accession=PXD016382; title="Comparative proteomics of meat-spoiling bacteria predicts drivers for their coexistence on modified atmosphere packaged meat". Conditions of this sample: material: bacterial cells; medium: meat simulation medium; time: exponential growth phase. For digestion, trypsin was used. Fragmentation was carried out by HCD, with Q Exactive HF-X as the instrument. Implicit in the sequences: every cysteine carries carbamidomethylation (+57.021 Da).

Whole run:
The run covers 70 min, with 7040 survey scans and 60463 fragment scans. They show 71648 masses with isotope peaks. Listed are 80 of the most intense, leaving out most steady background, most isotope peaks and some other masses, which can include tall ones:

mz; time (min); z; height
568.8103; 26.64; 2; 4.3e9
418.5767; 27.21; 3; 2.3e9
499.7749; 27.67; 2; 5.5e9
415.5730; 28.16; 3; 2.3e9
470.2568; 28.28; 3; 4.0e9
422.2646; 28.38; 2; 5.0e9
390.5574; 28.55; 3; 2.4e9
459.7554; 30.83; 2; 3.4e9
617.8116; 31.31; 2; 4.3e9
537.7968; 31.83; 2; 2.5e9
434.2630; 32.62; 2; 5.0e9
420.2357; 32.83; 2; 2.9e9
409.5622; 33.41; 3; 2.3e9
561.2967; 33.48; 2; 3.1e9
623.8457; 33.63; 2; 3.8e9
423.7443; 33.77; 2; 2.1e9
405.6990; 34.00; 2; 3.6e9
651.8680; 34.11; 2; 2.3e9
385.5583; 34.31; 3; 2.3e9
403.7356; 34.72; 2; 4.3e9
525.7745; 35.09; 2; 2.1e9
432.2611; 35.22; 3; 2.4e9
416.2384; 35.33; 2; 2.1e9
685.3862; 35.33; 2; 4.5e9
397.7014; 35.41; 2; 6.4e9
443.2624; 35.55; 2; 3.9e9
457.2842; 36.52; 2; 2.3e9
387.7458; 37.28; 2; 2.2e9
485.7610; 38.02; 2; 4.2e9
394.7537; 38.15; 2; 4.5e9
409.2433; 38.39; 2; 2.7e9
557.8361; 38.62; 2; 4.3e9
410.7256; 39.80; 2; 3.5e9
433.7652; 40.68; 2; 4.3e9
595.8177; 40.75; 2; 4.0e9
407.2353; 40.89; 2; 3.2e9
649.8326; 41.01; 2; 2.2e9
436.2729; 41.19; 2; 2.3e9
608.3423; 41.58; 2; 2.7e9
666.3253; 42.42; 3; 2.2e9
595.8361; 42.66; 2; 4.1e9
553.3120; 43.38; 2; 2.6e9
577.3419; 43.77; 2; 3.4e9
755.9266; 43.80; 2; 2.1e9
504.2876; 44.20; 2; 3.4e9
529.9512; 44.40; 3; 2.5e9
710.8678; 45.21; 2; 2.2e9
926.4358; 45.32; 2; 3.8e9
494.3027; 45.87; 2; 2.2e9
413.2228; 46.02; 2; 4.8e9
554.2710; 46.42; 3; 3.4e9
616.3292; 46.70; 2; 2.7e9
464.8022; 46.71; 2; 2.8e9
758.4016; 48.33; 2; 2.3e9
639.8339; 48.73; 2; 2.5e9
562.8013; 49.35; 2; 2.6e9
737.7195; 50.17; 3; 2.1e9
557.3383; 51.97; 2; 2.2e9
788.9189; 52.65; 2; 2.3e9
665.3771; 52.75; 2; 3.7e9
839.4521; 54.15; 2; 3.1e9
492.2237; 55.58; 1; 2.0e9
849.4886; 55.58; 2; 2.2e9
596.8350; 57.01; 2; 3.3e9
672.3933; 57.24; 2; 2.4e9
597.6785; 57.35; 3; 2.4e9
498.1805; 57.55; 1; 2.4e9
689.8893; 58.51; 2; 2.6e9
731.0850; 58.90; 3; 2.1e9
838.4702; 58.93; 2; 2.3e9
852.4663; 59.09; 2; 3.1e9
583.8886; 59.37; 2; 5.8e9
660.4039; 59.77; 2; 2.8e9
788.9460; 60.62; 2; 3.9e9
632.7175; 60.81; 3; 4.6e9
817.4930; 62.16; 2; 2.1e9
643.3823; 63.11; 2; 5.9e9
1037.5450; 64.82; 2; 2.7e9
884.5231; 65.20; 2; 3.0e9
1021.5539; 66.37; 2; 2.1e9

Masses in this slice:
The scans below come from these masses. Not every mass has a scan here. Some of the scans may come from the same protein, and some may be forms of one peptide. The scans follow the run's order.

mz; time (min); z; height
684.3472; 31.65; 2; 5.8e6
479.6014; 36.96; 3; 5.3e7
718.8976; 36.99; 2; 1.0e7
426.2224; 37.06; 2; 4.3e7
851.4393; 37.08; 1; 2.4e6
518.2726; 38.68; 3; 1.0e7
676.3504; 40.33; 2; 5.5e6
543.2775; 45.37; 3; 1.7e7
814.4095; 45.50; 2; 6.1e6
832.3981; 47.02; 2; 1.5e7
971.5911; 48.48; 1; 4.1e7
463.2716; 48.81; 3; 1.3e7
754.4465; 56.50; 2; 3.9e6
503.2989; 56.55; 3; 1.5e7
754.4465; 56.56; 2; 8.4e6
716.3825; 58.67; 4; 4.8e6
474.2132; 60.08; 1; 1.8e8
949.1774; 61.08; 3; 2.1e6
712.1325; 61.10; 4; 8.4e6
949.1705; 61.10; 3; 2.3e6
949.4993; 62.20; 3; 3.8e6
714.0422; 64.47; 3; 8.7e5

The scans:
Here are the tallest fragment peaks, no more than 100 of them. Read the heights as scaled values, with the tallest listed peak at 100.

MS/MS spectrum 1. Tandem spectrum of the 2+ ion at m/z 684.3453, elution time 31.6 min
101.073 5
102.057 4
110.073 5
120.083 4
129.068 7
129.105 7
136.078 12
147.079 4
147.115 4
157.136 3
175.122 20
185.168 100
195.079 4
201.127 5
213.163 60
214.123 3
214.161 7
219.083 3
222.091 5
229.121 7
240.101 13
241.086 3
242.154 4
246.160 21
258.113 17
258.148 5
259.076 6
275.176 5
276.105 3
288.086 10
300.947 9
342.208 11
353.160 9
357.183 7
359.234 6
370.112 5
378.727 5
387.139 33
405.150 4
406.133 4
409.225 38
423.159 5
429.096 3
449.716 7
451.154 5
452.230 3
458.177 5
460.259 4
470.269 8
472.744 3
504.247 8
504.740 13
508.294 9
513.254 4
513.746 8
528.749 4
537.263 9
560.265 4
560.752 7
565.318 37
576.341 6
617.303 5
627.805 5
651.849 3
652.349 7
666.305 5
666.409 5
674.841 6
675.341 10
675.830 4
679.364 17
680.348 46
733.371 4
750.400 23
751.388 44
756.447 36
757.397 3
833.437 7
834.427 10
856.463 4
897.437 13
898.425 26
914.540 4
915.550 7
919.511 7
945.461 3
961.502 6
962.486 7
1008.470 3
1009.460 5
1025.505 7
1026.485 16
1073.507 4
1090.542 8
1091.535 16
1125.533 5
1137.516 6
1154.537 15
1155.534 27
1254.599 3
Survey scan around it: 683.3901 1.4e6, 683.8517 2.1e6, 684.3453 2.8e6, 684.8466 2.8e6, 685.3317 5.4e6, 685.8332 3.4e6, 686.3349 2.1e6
Top candidate: IVEQM[Oxidation]AN[Deamidated]GVYAR, confident
From: Aspartate carbamoyltransferase (pyrB, A0A1D2LD53)
Ion assignments: 185.17 is a(2), 213.16 is b(2), 680.35 is y(6), 751.39 is y(7), 409.23 is y(3), 565.32 is y(5), 387.14 is int(EQM[Oxidation]-H2O), 1155.53 is y(10), 898.43 is y(8), 246.16 is y(2), 175.12 is y(1), 258.11 is int(EQ), 1026.49 is y(9), 1091.54 is y(10)-CH4SO, 240.10 is int(EQ-H2O), 136.08 is imm Y, 342.21 is b(3), 834.43 is y(8)-CH4SO, 675.34 is p-H2O++, 508.29 is y(4), 470.27 is b(4), 513.75 is y(9)++, 449.72 is y(8)++, 962.49 is y(9)-CH4SO, 357.18 is int(VEQ), 229.12 is int(VE), 652.35 is p-CH4SO++, 1137.52 is y(10)-H2O, 1009.46 is y(9)-NH3, 617.30 is b(5), 627.81 is y(11)++, 201.13 is int(VE-CO), 101.07 is imm Q, 102.06 is imm E, 405.15 is int(EQM[Oxidation]), 675.83 is p-NH3++, 219.08 is int(M[Oxidation]A), 276.11 is int(QM[Oxidation]), 1254.60 is y(11)

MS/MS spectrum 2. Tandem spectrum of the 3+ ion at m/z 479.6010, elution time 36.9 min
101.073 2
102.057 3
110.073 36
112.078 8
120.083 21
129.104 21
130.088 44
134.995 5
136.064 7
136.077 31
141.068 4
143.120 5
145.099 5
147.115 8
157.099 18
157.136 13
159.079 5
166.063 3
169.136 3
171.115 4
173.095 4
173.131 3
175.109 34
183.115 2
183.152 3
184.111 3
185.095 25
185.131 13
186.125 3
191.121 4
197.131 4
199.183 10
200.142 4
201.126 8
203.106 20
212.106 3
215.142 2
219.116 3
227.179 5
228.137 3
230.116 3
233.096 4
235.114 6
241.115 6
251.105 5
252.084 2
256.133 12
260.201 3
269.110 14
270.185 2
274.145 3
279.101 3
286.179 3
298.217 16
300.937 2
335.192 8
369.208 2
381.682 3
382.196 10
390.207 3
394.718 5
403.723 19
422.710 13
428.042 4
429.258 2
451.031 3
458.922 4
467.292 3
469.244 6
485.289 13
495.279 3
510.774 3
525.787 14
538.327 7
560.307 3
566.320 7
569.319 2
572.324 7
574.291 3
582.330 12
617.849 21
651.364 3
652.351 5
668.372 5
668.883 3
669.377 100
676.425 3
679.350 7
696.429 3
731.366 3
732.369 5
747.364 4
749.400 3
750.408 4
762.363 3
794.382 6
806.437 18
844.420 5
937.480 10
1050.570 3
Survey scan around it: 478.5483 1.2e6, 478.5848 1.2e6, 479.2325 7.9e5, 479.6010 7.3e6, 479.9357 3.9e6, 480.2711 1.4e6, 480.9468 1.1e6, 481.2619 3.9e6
Top candidate: TTAIIMHPSPVNR, confident
From: Aspartate carbamoyltransferase (pyrB, A0A1D2LD53)
Ion assignments: 669.38 is y(6), 110.07 is imm H, 175.11 is a(2), 185.10 is b(2)-H2O, 617.85 is y(11)++, 203.11 is b(2), 403.72 is y(7)++, 806.44 is y(7), 298.22 is int(AII), 269.11 is int(MH), 525.79 is y(9)++, 185.13 is int(AI), 485.29 is y(4), 157.14 is int(AI-CO), 582.33 is y(10)++, 256.13 is b(3)-H2O, 382.20 is int(IMH), 199.18 is int(II-CO), 937.48 is y(8), 335.19 is y(6)++, 572.32 is y(5), 469.24 is y(8)++, 241.12 is int(MH-CO), 668.37 is y(12)++, 227.18 is int(II), 394.72 is y(7)-H2O++, 145.10 is int(TA-CO), 652.35 is y(6)-NH3, 173.10 is int(TA), 197.13 is int(PV), 750.41 is b(7)-H2O, 1050.57 is y(9), 274.15 is b(3), 169.14 is int(PV-CO), 286.18 is int(TAI), 495.28 is int(IIMH), 651.36 is y(6)-H2O, 429.26 is int(AIIM)

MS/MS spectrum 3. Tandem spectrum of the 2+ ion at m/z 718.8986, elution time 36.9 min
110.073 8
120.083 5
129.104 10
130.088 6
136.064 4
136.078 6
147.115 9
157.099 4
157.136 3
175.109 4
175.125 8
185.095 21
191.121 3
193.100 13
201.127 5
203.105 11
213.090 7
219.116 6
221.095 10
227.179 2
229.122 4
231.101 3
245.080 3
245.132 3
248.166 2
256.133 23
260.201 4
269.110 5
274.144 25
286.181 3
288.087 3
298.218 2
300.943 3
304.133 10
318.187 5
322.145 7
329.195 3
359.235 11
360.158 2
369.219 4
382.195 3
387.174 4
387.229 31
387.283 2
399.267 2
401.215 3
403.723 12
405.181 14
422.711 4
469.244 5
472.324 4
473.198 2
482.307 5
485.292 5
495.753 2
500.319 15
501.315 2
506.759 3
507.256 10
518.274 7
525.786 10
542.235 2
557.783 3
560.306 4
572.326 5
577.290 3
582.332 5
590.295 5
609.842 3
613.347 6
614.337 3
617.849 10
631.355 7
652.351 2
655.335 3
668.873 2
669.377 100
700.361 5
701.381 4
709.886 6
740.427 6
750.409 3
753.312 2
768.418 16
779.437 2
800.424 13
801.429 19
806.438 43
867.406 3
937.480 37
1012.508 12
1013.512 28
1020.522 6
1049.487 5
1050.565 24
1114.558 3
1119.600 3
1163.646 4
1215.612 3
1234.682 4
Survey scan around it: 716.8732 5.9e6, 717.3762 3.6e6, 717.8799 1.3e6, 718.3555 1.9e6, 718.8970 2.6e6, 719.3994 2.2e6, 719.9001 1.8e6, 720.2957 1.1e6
Same neutral mass as scan 2, at another charge and at about the same time. Recurring here: scan 2's y(7), y(7)++, y(8), y(8)++, y(9), y(9)++, y(10)++ and y(11)++.
Top candidate: TTAIIMHPSPVNR, confident
From: Aspartate carbamoyltransferase (pyrB, A0A1D2LD53)
Ion assignments: 669.38 is y(6), 806.44 is y(7), 937.48 is y(8), 387.23 is b(4), 274.14 is b(3), 1050.57 is y(9), 256.13 is b(3)-H2O, 185.10 is b(2)-H2O, 768.42 is b(7), 500.32 is b(5), 403.72 is y(7)++, 203.11 is b(2), 359.24 is a(4), 525.79 is y(9)++, 617.85 is y(11)++, 110.07 is imm H, 631.36 is b(6), 740.43 is a(7), 709.89 is p-H2O++, 613.35 is b(6)-H2O, 582.33 is y(10)++, 572.33 is y(5), 482.31 is b(5)-H2O, 485.29 is y(4), 269.11 is int(MH), 469.24 is y(8)++, 1163.65 is y(10), 369.22 is b(4)-H2O, 1234.68 is y(11), 175.11 is a(2), 382.20 is int(IMH), 750.41 is b(7)-H2O, 286.18 is int(TAI), 227.18 is int(II), 298.22 is int(AII), 652.35 is y(6)-NH3, 399.27 is int(TAII)

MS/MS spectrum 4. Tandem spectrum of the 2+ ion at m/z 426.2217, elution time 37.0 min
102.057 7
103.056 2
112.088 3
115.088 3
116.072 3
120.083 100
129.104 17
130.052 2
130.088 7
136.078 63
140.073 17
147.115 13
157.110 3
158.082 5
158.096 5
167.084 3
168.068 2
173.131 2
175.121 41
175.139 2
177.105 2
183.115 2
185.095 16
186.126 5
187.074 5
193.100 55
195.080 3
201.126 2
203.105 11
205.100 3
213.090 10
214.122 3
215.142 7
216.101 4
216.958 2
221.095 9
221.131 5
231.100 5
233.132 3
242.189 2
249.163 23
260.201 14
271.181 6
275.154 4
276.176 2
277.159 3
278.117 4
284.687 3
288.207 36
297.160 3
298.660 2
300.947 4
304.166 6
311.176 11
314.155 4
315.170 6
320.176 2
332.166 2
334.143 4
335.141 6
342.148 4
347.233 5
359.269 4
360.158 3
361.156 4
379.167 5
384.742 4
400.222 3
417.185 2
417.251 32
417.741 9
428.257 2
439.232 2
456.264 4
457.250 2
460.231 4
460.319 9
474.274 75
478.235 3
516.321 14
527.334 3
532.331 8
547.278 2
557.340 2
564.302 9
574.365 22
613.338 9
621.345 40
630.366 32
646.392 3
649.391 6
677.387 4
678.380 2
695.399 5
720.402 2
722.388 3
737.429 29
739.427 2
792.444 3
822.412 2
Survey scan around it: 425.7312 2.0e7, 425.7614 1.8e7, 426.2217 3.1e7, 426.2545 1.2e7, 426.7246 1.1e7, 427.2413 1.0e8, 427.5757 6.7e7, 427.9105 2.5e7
Top candidate: ETFGEIR, confident
From: Aspartate carbamoyltransferase (pyrB, A0A1D2LD53)
Ion assignments: 120.08 is imm F, 474.27 is y(4), 175.12 is y(1), 621.35 is y(5), 288.21 is y(2), 417.25 is y(3), 311.18 is y(5)++, 203.11 is a(2), 213.09 is b(2)-H2O, 102.06 is a(1), 271.18 is y(2)-NH3, 158.10 is y(1)-NH3, 231.10 is b(2), 456.26 is y(4)-H2O, 334.14 is int(FGE), 400.22 is y(3)-NH3, 112.09 is imm R-NH3, 360.16 is b(3)-H2O, 157.11 is y(1)-H2O, 722.39 is y(6), 417.19 is b(4)-H2O, 457.25 is y(4)-NH3

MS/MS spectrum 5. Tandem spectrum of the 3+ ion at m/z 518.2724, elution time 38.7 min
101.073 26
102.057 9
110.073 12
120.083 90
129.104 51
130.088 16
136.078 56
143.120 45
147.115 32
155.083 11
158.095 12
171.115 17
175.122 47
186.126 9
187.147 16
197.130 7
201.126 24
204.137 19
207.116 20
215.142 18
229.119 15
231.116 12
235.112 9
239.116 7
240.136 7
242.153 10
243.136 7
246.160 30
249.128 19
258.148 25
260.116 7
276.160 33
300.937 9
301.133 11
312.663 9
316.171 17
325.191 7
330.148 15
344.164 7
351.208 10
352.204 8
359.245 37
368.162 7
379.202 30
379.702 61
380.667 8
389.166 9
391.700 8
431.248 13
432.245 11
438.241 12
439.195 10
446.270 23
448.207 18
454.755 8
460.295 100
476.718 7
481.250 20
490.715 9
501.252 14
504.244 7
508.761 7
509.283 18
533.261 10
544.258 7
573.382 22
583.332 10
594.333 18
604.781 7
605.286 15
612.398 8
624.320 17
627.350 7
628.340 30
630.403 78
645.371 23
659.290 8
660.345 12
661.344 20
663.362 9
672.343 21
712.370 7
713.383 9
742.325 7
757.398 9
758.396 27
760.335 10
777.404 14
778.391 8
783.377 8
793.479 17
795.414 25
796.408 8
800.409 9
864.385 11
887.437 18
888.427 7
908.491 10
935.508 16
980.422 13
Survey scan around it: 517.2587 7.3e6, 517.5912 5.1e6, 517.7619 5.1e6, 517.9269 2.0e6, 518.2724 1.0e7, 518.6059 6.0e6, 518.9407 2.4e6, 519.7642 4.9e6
Top candidate: DKYHDTYGLTIAR, confident
From: Aspartate carbamoyltransferase (pyrB, A0A1D2LD53)
Ion assignments: 460.30 is y(4), 630.40 is y(6), 136.08 is imm Y, 175.12 is y(1), 359.25 is y(3), 246.16 is y(2), 379.20 is a(3), 573.38 is y(5), 793.48 is y(7), 330.15 is b(5)++, 980.42 is b(8), 110.07 is imm H, 158.10 is y(1)-NH3, 760.34 is b(6), 490.72 is b(8)++, 612.40 is y(6)-H2O, 659.29 is b(5), 380.67 is b(6)++, 544.26 is b(4), 742.33 is b(6)-H2O
Another precursor seems to contribute: ITHEISNLQAGIEK, 3+, precursor 518.29. Ions: 147.12 is y(1), 215.14 is b(2), 276.16 is y(2), 352.20 is b(3), 446.27 is y(4), 481.25 is b(4), 594.33 is b(5), 795.41 is b(7), 908.49 is b(8)

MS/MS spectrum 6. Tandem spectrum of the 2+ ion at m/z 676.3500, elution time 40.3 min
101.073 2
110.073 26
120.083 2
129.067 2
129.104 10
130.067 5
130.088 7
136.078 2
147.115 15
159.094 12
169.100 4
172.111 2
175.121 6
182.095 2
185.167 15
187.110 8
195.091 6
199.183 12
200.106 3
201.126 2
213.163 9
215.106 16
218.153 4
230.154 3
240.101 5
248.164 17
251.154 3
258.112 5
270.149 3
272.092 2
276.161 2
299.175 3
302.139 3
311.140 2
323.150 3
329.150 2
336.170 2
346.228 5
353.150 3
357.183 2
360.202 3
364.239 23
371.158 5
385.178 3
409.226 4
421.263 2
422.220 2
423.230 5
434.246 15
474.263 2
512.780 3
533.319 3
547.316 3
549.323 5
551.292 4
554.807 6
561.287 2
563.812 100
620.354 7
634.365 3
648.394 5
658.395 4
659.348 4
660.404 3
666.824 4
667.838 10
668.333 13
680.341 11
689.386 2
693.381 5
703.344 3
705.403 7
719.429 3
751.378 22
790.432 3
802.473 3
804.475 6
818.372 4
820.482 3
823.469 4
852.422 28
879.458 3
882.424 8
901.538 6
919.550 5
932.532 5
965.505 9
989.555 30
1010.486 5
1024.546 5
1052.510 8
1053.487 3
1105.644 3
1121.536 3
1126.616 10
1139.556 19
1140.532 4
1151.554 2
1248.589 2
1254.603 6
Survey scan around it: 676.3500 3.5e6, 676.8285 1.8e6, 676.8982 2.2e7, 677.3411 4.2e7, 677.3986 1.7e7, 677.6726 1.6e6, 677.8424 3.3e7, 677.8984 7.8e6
Against scan 1, the neutral mass is about 15.99 Da lighter. Recurring here: scan 1's b(2), y(1), y(3), y(6) and y(7). Shifted by that mass: that scan's y(8) to 882.42, y(9) to 1010.49.
Top candidate: IVEQMAN[Deamidated]GVYAR, leaning
From: Aspartate carbamoyltransferase (pyrB, A0A1D2LD53), if the peptide is right
Ion assignments: 751.38 is y(7), 185.17 is a(2), 680.34 is y(6), 667.84 is p-NH3++, 213.16 is b(2), 882.42 is y(8), 175.12 is y(1), 1010.49 is y(9), 409.23 is y(3), 101.07 is imm Q, 136.08 is imm Y

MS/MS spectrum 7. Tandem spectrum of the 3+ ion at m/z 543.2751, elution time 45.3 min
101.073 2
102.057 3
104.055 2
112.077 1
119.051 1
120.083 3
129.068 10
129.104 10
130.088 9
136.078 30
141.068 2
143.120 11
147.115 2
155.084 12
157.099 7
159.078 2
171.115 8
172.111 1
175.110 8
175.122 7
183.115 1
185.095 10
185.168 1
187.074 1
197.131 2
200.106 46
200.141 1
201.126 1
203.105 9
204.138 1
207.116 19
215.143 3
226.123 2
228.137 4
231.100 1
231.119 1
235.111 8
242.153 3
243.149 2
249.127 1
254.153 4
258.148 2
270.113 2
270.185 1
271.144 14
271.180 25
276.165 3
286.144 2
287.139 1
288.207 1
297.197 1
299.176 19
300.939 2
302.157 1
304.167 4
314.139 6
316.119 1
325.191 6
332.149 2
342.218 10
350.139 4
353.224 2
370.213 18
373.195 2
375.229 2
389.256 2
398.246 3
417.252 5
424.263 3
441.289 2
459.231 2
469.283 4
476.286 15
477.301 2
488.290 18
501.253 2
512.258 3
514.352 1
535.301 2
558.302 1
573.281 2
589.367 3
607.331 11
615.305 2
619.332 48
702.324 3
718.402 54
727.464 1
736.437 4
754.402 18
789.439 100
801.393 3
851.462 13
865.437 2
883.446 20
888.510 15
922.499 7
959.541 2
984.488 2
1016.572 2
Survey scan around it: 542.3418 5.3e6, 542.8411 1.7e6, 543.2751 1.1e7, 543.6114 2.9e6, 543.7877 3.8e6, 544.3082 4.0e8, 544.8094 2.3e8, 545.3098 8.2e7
Top candidate: GVEIADELVESSHSR, fairly confident
From: Aspartate carbamoyltransferase (pyrB, A0A1D2LD53)
Ion assignments: 200.11 is y(3)++, 129.10 is a(2), 235.11 is y(4)-NH3++, 157.10 is b(2), 175.12 is y(1), 702.32 is y(6), 102.06 is imm E, 801.39 is y(7), 286.14 is b(3), 258.15 is a(3), 573.28 is y(5), 615.31 is y(11)++, 287.14 is y(5)++
Another precursor seems to contribute: YADFITVEK, 2+, precursor 543.29. Ions: 147.12 is y(1), 350.14 is b(3), 375.23 is y(3), 589.37 is y(5), 736.44 is y(6), 851.46 is y(7), 922.50 is y(8)

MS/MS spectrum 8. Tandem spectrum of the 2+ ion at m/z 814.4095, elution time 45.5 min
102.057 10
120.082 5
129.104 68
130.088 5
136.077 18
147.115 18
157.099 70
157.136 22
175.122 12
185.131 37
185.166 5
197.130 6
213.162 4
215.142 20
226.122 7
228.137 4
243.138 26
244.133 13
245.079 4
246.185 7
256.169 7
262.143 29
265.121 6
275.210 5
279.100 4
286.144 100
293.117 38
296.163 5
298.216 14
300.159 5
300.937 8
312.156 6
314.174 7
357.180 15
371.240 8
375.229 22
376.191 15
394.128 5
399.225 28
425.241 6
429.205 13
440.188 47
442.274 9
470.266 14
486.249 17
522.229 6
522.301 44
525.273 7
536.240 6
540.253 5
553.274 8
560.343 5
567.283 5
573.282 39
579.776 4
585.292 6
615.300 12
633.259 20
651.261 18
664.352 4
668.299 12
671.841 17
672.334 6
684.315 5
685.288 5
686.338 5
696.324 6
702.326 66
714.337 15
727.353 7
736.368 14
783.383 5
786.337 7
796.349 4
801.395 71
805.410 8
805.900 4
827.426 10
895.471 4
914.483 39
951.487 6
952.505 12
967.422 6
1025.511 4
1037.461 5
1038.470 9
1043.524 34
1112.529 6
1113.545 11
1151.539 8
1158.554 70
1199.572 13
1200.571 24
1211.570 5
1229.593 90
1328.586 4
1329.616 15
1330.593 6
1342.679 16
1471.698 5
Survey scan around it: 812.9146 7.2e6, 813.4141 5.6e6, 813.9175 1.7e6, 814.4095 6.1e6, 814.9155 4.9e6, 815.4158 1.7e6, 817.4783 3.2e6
Same neutral mass as scan 7, at another charge and at about the same time. Recurring here: scan 7's b(2), b(3), y(1), y(5), y(6), y(7) and y(11)++.
Top candidate: GVEIADELVESSHSR, confident
From: Aspartate carbamoyltransferase (pyrB, A0A1D2LD53)
Ion assignments: 286.14 is b(3), 801.40 is y(7), 1158.55 is y(10), 157.10 is b(2), 129.10 is a(2), 702.33 is y(6), 573.28 is y(5), 914.48 is y(8), 185.13 is int(IA), 1043.52 is y(9), 399.23 is b(4), 243.14 is int(EI), 157.14 is int(IA-CO), 215.14 is int(EI-CO), 671.84 is y(12)++, 486.25 is y(4), 1342.68 is y(12), 714.34 is b(7), 736.37 is y(13)++, 470.27 is b(5), 429.21 is int(EIAD), 615.30 is y(11)++, 175.12 is y(1), 102.06 is imm E, 827.43 is b(8), 442.27 is a(5), 805.41 is p-H2O++, 727.35 is b(14)++, 314.17 is int(EIA), 585.29 is b(6), 696.32 is b(7)-H2O, 567.28 is b(6)-H2O, 185.17 is int(LV-CO), 300.16 is int(IAD), 1211.57 is y(11)-H2O, 296.16 is int(EIA-H2O), 684.32 is y(6)-H2O, 783.38 is y(7)-H2O, 213.16 is int(LV), 245.08 is int(DE), 579.78 is y(10)++, 1025.51 is y(9)-H2O, 805.90 is p-NH3++

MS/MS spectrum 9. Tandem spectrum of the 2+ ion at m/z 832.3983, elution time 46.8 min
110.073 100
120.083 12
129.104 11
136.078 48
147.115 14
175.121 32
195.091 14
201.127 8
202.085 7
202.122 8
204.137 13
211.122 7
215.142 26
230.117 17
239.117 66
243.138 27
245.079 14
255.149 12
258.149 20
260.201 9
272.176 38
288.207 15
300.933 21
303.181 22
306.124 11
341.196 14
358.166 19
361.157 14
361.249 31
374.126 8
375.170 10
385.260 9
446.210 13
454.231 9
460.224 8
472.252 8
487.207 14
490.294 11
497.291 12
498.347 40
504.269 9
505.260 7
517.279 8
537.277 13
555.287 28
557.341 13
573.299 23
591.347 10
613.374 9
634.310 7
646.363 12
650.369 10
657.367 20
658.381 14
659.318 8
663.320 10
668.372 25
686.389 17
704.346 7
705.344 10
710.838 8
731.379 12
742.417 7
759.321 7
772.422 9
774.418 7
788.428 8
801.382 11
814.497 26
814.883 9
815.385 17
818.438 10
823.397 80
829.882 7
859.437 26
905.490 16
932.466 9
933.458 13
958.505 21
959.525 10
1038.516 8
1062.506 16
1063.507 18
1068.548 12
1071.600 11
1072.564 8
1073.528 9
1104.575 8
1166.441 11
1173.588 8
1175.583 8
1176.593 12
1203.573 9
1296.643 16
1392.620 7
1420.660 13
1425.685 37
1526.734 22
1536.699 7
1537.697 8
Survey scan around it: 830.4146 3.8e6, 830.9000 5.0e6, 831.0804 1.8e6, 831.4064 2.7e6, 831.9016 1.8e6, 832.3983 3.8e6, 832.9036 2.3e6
Top candidate: HTENNYYEDLIPR, confident
From: Aspartate carbamoyltransferase (pyrB, A0A1D2LD53)
Ion assignments: 110.07 is imm H, 823.40 is p-H2O++, 239.12 is b(2), 136.08 is imm Y, 498.35 is y(4), 272.18 is y(2), 1425.69 is y(11), 175.12 is y(1), 1526.73 is y(12), 1296.64 is y(10), 905.49 is y(7), 255.15 is y(2)-NH3, 1068.55 is y(8), 1166.44 is b(9), 385.26 is y(3), 613.37 is y(5), 759.32 is b(6), 742.42 is y(6), 704.35 is y(11)-H2O++, 1392.62 is b(11), 211.12 is a(2)
Another precursor seems to contribute: IEDELEDLAEYHGK, 2+, precursor 830.90. Ions: 147.12 is y(1), 204.14 is y(2), 243.14 is b(2), 341.20 is y(3), 358.17 is b(3), 487.21 is b(4), 932.47 is y(8)

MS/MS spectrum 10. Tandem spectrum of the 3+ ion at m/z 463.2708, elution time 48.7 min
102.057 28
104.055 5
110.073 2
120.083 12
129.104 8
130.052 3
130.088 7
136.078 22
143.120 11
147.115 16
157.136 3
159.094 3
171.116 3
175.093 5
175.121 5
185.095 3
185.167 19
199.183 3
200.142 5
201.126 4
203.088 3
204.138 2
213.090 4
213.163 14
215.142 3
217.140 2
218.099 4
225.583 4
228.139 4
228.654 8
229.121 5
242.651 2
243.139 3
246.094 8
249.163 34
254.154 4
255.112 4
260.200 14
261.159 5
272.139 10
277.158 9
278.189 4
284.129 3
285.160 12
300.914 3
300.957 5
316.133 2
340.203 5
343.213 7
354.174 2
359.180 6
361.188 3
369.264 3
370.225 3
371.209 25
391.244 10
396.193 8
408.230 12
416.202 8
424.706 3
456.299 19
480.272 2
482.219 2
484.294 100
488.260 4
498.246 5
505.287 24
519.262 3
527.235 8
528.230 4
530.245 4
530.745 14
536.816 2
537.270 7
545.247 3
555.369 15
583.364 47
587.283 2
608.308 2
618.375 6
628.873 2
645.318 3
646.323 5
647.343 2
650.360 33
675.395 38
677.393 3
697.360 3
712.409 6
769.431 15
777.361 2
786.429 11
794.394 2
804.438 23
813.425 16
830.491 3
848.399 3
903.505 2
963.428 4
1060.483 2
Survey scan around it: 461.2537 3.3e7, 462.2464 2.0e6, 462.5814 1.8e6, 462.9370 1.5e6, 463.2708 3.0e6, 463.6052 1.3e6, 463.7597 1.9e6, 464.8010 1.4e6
Top candidate: DRVIVEGINMIK selected as M+1, fairly confident
From: Large ribosomal subunit protein uL24 (rplX, A0A1D2JVC5)
Ion assignments: 484.29 is b(4), 583.36 is b(5), 675.40 is y(6), 102.06 is imm E, 371.21 is b(3), 505.29 is y(4), 804.44 is y(7), 456.30 is a(4), 185.17 is int(VI-CO), 147.12 is y(1), 555.37 is a(5), 769.43 is b(7), 213.16 is int(VI), 260.20 is y(2), 285.16 is int(GIN), 786.43 is y(7)-H2O, 143.12 is int(GI-CO), 391.24 is y(3), 272.14 is b(2), 416.20 is int(GINM), 246.09 is int(NM), 129.10 is y(1)-H2O, 343.21 is a(3), 130.09 is y(1)-NH3, 359.18 is int(INM), 712.41 is b(6), 618.38 is y(5), 104.06 is imm M, 229.12 is int(VE), 200.14 is int(IN-CO), 488.26 is y(4)-NH3, 201.13 is int(VE-CO), 218.10 is int(NM-CO), 228.14 is int(IN), 255.11 is b(2)-NH3, 369.26 is int(RVI), 171.12 is int(GI), 903.51 is y(8), 242.65 is b(4)++

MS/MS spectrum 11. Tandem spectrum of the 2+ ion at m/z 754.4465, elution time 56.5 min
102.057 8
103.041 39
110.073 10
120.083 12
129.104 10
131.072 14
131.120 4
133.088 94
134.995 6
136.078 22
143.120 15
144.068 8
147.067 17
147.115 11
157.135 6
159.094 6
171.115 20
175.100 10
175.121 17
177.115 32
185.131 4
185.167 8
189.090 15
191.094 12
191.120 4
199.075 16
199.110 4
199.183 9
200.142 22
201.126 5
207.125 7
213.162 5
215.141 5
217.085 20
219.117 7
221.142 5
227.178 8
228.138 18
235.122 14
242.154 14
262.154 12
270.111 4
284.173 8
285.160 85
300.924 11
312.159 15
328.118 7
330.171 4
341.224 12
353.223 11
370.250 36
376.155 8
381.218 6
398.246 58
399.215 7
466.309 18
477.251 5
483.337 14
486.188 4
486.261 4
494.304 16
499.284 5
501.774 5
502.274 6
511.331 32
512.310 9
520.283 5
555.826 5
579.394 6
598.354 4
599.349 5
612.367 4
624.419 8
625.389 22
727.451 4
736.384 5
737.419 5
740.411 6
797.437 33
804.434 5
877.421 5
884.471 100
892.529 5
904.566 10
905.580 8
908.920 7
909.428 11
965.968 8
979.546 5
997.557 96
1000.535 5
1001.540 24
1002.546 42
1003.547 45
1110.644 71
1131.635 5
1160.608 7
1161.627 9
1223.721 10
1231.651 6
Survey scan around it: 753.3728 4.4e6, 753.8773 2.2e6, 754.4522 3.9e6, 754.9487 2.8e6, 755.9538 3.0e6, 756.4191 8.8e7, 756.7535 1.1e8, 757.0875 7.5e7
Top candidate: GLNILISGDLLHSR, confident
From: Aspartate carbamoyltransferase (pyrB, A0A1D2LD53)
Ion assignments: 884.47 is y(8), 997.56 is y(9), 285.16 is b(3), 1110.64 is y(10), 398.25 is b(4), 370.25 is a(4), 797.44 is y(7), 511.33 is b(5), 625.39 is y(5), 200.14 is int(LN-CO), 171.12 is b(2), 228.14 is int(LN), 175.12 is y(1), 494.30 is b(5)-NH3, 143.12 is a(2), 483.34 is a(5), 341.22 is int(LNI), 262.15 is y(2), 1223.72 is y(11), 110.07 is imm H, 199.18 is int(IL-CO), 624.42 is b(6), 227.18 is int(IL), 399.22 is y(3), 381.22 is b(4)-NH3, 740.41 is y(6), 555.83 is y(10)++, 201.13 is int(IS), 499.28 is y(9)++, 612.37 is y(11)++

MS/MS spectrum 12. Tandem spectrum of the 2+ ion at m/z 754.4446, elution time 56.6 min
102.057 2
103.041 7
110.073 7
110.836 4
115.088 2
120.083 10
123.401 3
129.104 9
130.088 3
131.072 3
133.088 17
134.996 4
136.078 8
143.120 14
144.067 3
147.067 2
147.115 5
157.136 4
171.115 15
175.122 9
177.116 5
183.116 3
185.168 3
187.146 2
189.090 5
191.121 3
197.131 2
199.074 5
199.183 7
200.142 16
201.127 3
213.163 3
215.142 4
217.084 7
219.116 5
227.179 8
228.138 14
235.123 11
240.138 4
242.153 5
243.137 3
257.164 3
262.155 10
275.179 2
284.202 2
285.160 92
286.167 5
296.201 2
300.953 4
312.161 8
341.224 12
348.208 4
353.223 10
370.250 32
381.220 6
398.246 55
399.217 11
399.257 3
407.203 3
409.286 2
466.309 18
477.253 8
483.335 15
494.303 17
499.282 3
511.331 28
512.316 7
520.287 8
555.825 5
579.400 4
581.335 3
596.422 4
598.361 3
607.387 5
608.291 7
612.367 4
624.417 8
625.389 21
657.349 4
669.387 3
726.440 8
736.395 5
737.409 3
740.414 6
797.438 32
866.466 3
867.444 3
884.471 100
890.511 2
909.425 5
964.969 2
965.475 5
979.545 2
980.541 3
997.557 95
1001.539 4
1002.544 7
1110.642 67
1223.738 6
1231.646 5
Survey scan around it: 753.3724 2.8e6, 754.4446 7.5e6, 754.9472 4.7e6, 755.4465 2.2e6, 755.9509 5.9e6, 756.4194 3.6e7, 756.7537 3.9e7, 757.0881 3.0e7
Same precursor as scan 11 and at about the same time. The peaks in common include scan 11's y(7), y(8), y(9), y(9)++, y(10), y(10)++, y(11) and y(11)++.
Top candidate: GLNILISGDLLHSR, confident
From: Aspartate carbamoyltransferase (pyrB, A0A1D2LD53)
Ion assignments: 884.47 is y(8), 997.56 is y(9), 285.16 is b(3), 1110.64 is y(10), 398.25 is b(4), 797.44 is y(7), 370.25 is a(4), 511.33 is b(5), 625.39 is y(5), 494.30 is b(5)-NH3, 200.14 is int(LN-CO), 171.12 is b(2), 483.34 is a(5), 228.14 is int(LN), 143.12 is a(2), 341.22 is int(LNI), 399.22 is y(3), 262.16 is y(2), 175.12 is y(1), 624.42 is b(6), 227.18 is int(IL), 110.07 is imm H, 199.18 is int(IL-CO), 1223.74 is y(11), 740.41 is y(6), 381.22 is b(4)-NH3, 555.83 is y(10)++, 607.39 is b(6)-NH3, 596.42 is a(6), 612.37 is y(11)++, 201.13 is int(IS), 669.39 is y(12)++, 867.44 is y(8)-NH3, 499.28 is y(9)++, 257.16 is a(3), 183.12 is int(IS-H2O)

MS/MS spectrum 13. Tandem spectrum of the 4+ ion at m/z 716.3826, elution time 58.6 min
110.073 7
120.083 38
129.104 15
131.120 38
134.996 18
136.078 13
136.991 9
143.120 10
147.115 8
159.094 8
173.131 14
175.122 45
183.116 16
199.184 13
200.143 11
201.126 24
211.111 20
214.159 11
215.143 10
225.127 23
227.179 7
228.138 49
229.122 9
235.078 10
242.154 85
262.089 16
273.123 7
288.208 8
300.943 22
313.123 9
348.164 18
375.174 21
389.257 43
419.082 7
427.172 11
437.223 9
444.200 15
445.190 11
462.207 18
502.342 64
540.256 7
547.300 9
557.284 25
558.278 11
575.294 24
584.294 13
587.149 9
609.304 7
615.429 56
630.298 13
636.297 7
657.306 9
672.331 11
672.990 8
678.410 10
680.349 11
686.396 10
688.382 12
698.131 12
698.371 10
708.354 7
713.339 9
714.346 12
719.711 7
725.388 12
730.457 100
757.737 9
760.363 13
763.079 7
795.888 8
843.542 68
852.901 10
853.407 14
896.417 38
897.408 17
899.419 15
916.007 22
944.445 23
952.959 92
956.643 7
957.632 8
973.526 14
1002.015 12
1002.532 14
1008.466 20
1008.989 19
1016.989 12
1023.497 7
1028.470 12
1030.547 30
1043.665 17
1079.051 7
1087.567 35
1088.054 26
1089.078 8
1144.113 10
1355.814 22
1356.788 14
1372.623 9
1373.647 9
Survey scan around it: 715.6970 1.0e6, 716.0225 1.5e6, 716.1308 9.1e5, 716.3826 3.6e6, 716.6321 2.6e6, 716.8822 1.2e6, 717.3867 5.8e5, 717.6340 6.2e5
Top candidate: LNM[Oxidation]SIINGGDGSGHHPSQSLLDLLTIR selected as M+1, confident
From: Aspartate carbamoyltransferase (pyrB, A0A1D2LD53)
Ion assignments: 730.46 is y(6), 843.54 is y(7), 502.34 is y(4), 615.43 is y(5), 228.14 is b(2), 175.12 is y(1), 389.26 is y(3), 1087.57 is y(21)++, 1030.55 is y(20)++, 557.28 is b(5)-H2O, 575.29 is b(5), 201.13 is int(SI), 944.45 is b(19)-H2O++, 916.01 is y(17)++, 1355.81 is y(12), 375.17 is b(3), 211.11 is b(2)-NH3, 462.21 is b(4), 348.16 is int(M[Oxidation]SI), 1043.67 is y(9), 262.09 is int(NM[Oxidation]), 183.12 is int(SI-H2O), 444.20 is b(4)-H2O, 173.13 is int(SI-CO), 973.53 is y(18)++, 199.18 is int(II-CO), 688.38 is b(6), 725.39 is y(21)+++, 200.14 is a(2), 1144.11 is y(22)++, 235.08 is int(M[Oxidation]S), 215.14 is int(LT), 678.41 is y(12)++, 229.12 is int(LD), 547.30 is a(5), 288.21 is y(2), 110.07 is imm H, 227.18 is int(II), 1079.05 is y(21)-NH3++, 763.08 is y(22)+++

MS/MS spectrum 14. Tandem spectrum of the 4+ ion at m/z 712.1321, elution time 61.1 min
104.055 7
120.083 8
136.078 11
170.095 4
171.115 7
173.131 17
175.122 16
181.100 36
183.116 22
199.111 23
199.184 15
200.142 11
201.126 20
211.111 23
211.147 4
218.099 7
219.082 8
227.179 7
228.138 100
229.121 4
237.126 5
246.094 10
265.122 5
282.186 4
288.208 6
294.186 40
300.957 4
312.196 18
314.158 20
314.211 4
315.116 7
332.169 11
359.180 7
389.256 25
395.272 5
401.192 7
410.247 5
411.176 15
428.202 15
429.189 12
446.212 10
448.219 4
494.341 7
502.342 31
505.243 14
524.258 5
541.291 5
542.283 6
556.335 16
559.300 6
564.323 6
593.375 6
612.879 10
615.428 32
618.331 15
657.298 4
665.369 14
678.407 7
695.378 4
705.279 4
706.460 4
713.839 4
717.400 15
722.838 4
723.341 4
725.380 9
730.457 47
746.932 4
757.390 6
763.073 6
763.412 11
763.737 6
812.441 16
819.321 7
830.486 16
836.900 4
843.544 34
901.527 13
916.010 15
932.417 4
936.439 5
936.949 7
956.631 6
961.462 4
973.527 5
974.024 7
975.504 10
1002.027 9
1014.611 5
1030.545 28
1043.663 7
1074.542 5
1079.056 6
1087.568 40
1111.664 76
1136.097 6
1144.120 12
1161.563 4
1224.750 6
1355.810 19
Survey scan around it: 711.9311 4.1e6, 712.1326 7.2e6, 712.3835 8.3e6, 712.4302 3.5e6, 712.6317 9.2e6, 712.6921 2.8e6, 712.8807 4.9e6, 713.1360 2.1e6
Top candidate: LNMSIINGGDGSGHHPSQSLLDLLTIR, confident
From: Aspartate carbamoyltransferase (pyrB, A0A1D2LD53)
Ion assignments: 228.14 is b(2), 730.46 is y(6), 1087.57 is y(21)++, 843.54 is y(7), 615.43 is y(5), 502.34 is y(4), 1030.55 is y(20)++, 389.26 is y(3), 211.11 is b(2)-NH3, 183.12 is int(SI-H2O), 314.16 is int(MSI-H2O), 201.13 is int(SI), 1355.81 is y(12), 173.13 is int(SI-CO), 175.12 is y(1), 428.20 is b(4)-H2O, 199.18 is int(II-CO), 916.01 is y(17)++, 1144.12 is y(22)++, 429.19 is b(4)-NH3, 200.14 is a(2), 332.17 is int(MSI), 763.41 is y(22)+++ 13C, 446.21 is b(4), 246.09 is int(NM), 1002.03 is y(19)++, 725.38 is y(21)+++, 219.08 is int(MS), 359.18 is b(3), 1043.66 is y(9), 104.06 is imm M, 974.02 is y(18)++ 13C, 936.95 is b(19)-H2O++ 13C, 227.18 is int(II), 218.10 is int(NM-CO), 678.41 is y(12)++, 763.07 is y(22)+++, 1079.06 is y(21)-NH3++, 559.30 is b(5), 288.21 is y(2), 956.63 is y(8), 541.29 is b(5)-H2O, 973.53 is y(18)++, 936.44 is b(19)-H2O++, 746.93 is y(13)++, 314.21 is int(SII), 229.12 is int(LD)
Another precursor seems to contribute: LKESGMISDAEYFTEFLR, 3+, precursor 712.69. Ions: 564.32 is y(4), 665.37 is y(5), 812.44 is y(6), 975.50 is y(7), 1161.56 is b(11)

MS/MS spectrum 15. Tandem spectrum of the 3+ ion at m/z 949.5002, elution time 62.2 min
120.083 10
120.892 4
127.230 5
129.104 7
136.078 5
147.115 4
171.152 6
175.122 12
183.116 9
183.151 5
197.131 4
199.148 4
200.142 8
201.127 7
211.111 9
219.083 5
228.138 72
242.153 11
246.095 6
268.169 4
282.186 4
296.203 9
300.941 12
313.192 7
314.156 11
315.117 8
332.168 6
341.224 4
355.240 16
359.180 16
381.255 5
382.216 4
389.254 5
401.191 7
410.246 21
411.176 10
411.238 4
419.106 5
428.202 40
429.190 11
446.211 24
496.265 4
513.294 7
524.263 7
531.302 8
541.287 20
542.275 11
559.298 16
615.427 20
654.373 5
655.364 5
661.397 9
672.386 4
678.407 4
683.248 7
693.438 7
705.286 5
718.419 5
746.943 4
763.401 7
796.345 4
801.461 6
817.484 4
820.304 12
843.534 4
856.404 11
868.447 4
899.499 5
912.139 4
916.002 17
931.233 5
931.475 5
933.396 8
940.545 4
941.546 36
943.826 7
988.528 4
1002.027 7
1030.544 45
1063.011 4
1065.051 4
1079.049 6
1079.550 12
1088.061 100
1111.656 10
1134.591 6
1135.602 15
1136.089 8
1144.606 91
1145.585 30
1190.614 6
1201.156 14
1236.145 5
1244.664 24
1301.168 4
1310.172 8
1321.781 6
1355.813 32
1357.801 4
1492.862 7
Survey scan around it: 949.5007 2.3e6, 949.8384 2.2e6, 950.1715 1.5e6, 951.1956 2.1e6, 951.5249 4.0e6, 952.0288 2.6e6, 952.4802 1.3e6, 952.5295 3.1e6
Relative to scan 14, this peptide measures about 0.98 Da heavier. Shared peaks include that scan's y(5), y(7), y(12), y(12)++, y(13)++, y(17)++, y(19)++ and y(20)++. Moved by the same mass, divided by the ion's charge: that scan's y(21)++ to 1088.06, y(22)++ to 1144.61.
Top candidate: LNMSIIN[Deamidated]GGDGSGHHPSQSLLDLLTIR, confident
From: Aspartate carbamoyltransferase (pyrB, A0A1D2LD53)
Ion assignments: 1088.06 is y(21)++, 1144.61 is y(22)++, 228.14 is b(2), 1030.54 is y(20)++, 428.20 is b(4)-H2O, 1355.81 is y(12), 1244.66 is y(24)++, 446.21 is b(4), 615.43 is y(5), 541.29 is b(5)-H2O, 916.00 is y(17)++, 559.30 is b(5), 359.18 is b(3), 1135.60 is y(22)-H2O++, 1201.16 is y(23)++, 175.12 is y(1), 1079.55 is y(21)-NH3++, 314.16 is int(MSI-H2O), 429.19 is b(4)-NH3, 542.28 is b(5)-NH3, 211.11 is b(2)-NH3, 183.12 is int(SI-H2O), 531.30 is a(5), 1136.09 is y(22)-NH3++, 200.14 is a(2), 1310.17 is y(25)++, 943.83 is p-NH3+++, 1002.03 is y(19)++, 1492.86 is y(13), 201.13 is int(SI), 1079.05 is y(21)-H2O++, 246.10 is int(NM), 332.17 is int(MSI), 389.25 is y(3), 219.08 is int(MS), 655.36 is b(6)-NH3, 1236.15 is y(24)-NH3++, 654.37 is b(6)-H2O, 1301.17 is y(25)-H2O++, 843.53 is y(7), 746.94 is y(13)++, 678.41 is y(12)++, 672.39 is b(6)

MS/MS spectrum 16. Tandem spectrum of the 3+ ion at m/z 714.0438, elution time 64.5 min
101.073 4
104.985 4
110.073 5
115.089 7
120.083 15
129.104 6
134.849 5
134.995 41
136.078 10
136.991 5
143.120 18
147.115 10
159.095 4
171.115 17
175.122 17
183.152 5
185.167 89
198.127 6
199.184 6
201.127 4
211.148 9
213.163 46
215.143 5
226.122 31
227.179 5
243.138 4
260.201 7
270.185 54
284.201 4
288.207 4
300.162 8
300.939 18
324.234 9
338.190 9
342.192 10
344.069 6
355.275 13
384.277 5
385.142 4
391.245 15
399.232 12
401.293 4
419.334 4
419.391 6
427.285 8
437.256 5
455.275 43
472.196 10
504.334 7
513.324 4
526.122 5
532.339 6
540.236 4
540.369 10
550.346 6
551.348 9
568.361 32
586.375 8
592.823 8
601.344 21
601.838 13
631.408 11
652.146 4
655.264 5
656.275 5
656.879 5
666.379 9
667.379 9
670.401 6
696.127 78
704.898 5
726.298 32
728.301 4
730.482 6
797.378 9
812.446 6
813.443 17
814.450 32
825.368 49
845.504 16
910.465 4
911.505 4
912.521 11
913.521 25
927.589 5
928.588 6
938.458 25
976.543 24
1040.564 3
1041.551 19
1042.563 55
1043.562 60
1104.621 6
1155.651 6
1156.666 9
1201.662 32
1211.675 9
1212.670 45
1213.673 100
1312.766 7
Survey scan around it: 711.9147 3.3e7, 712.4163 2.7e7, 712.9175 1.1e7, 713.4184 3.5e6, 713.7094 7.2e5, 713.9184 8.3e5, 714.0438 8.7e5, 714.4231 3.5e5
Top candidate: HCEIDAVLPQMDVVMLLR selected as M+1, fairly confident
From: Aspartate carbamoyltransferase (pyrB, A0A1D2LD53)
Ion assignments: 825.37 is b(7), 726.30 is b(6), 1201.66 is y(10), 938.46 is b(8), 976.54 is y(8), 175.12 is y(1), 845.50 is y(7), 631.41 is y(5), 797.38 is a(7), 592.82 is y(10)-NH3++, 730.48 is y(6), 532.34 is y(4), 655.26 is b(5), 110.07 is imm H, 288.21 is y(2), 401.29 is y(3), 540.24 is b(4), 910.47 is a(8), 101.07 is imm Q

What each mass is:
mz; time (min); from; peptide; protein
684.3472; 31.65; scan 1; IVEQM[Oxidation]AN[Deamidated]GVYAR; pyrB
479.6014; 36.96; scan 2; TTAIIMHPSPVNR; pyrB
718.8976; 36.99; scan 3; TTAIIMHPSPVNR; pyrB
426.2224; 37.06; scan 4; ETFGEIR; pyrB
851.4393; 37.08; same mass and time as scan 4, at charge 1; ETFGEIR; pyrB
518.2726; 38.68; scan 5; DKYHDTYGLTIAR; pyrB
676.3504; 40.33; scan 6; IVEQMAN[Deamidated]GVYAR (uncertain); pyrB, if the peptide is right
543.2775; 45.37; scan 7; GVEIADELVESSHSR; pyrB
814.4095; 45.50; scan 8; GVEIADELVESSHSR; pyrB
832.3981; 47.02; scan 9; HTENNYYEDLIPR; pyrB
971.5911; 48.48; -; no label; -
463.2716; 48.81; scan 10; DRVIVEGINMIK selected as M+1; rplX
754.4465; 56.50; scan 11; GLNILISGDLLHSR; pyrB
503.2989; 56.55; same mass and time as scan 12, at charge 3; GLNILISGDLLHSR; pyrB
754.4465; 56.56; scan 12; GLNILISGDLLHSR; pyrB
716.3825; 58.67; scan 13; LNM[Oxidation]SIINGGDGSGHHPSQSLLDLLTIR selected as M+1; pyrB
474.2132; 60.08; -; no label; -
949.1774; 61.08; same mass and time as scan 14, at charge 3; LNMSIINGGDGSGHHPSQSLLDLLTIR; pyrB
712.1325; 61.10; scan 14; LNMSIINGGDGSGHHPSQSLLDLLTIR; pyrB
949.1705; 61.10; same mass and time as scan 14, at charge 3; LNMSIINGGDGSGHHPSQSLLDLLTIR; pyrB
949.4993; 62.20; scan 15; LNMSIIN[Deamidated]GGDGSGHHPSQSLLDLLTIR; pyrB
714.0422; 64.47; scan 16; HCEIDAVLPQMDVVMLLR selected as M+1; pyrB

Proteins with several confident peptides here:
- Scans 1, 2, 3, 4, 5, 7, 8, 9, 11, 12, 13, 14, 15 and 16: 9 peptides of Aspartate carbamoyltransferase (pyrB, A0A1D2LD53). These scans cover residues 99-159, 194-211, 226-238 and 244-283 of its 297 residues. Scan 6 may belong here too.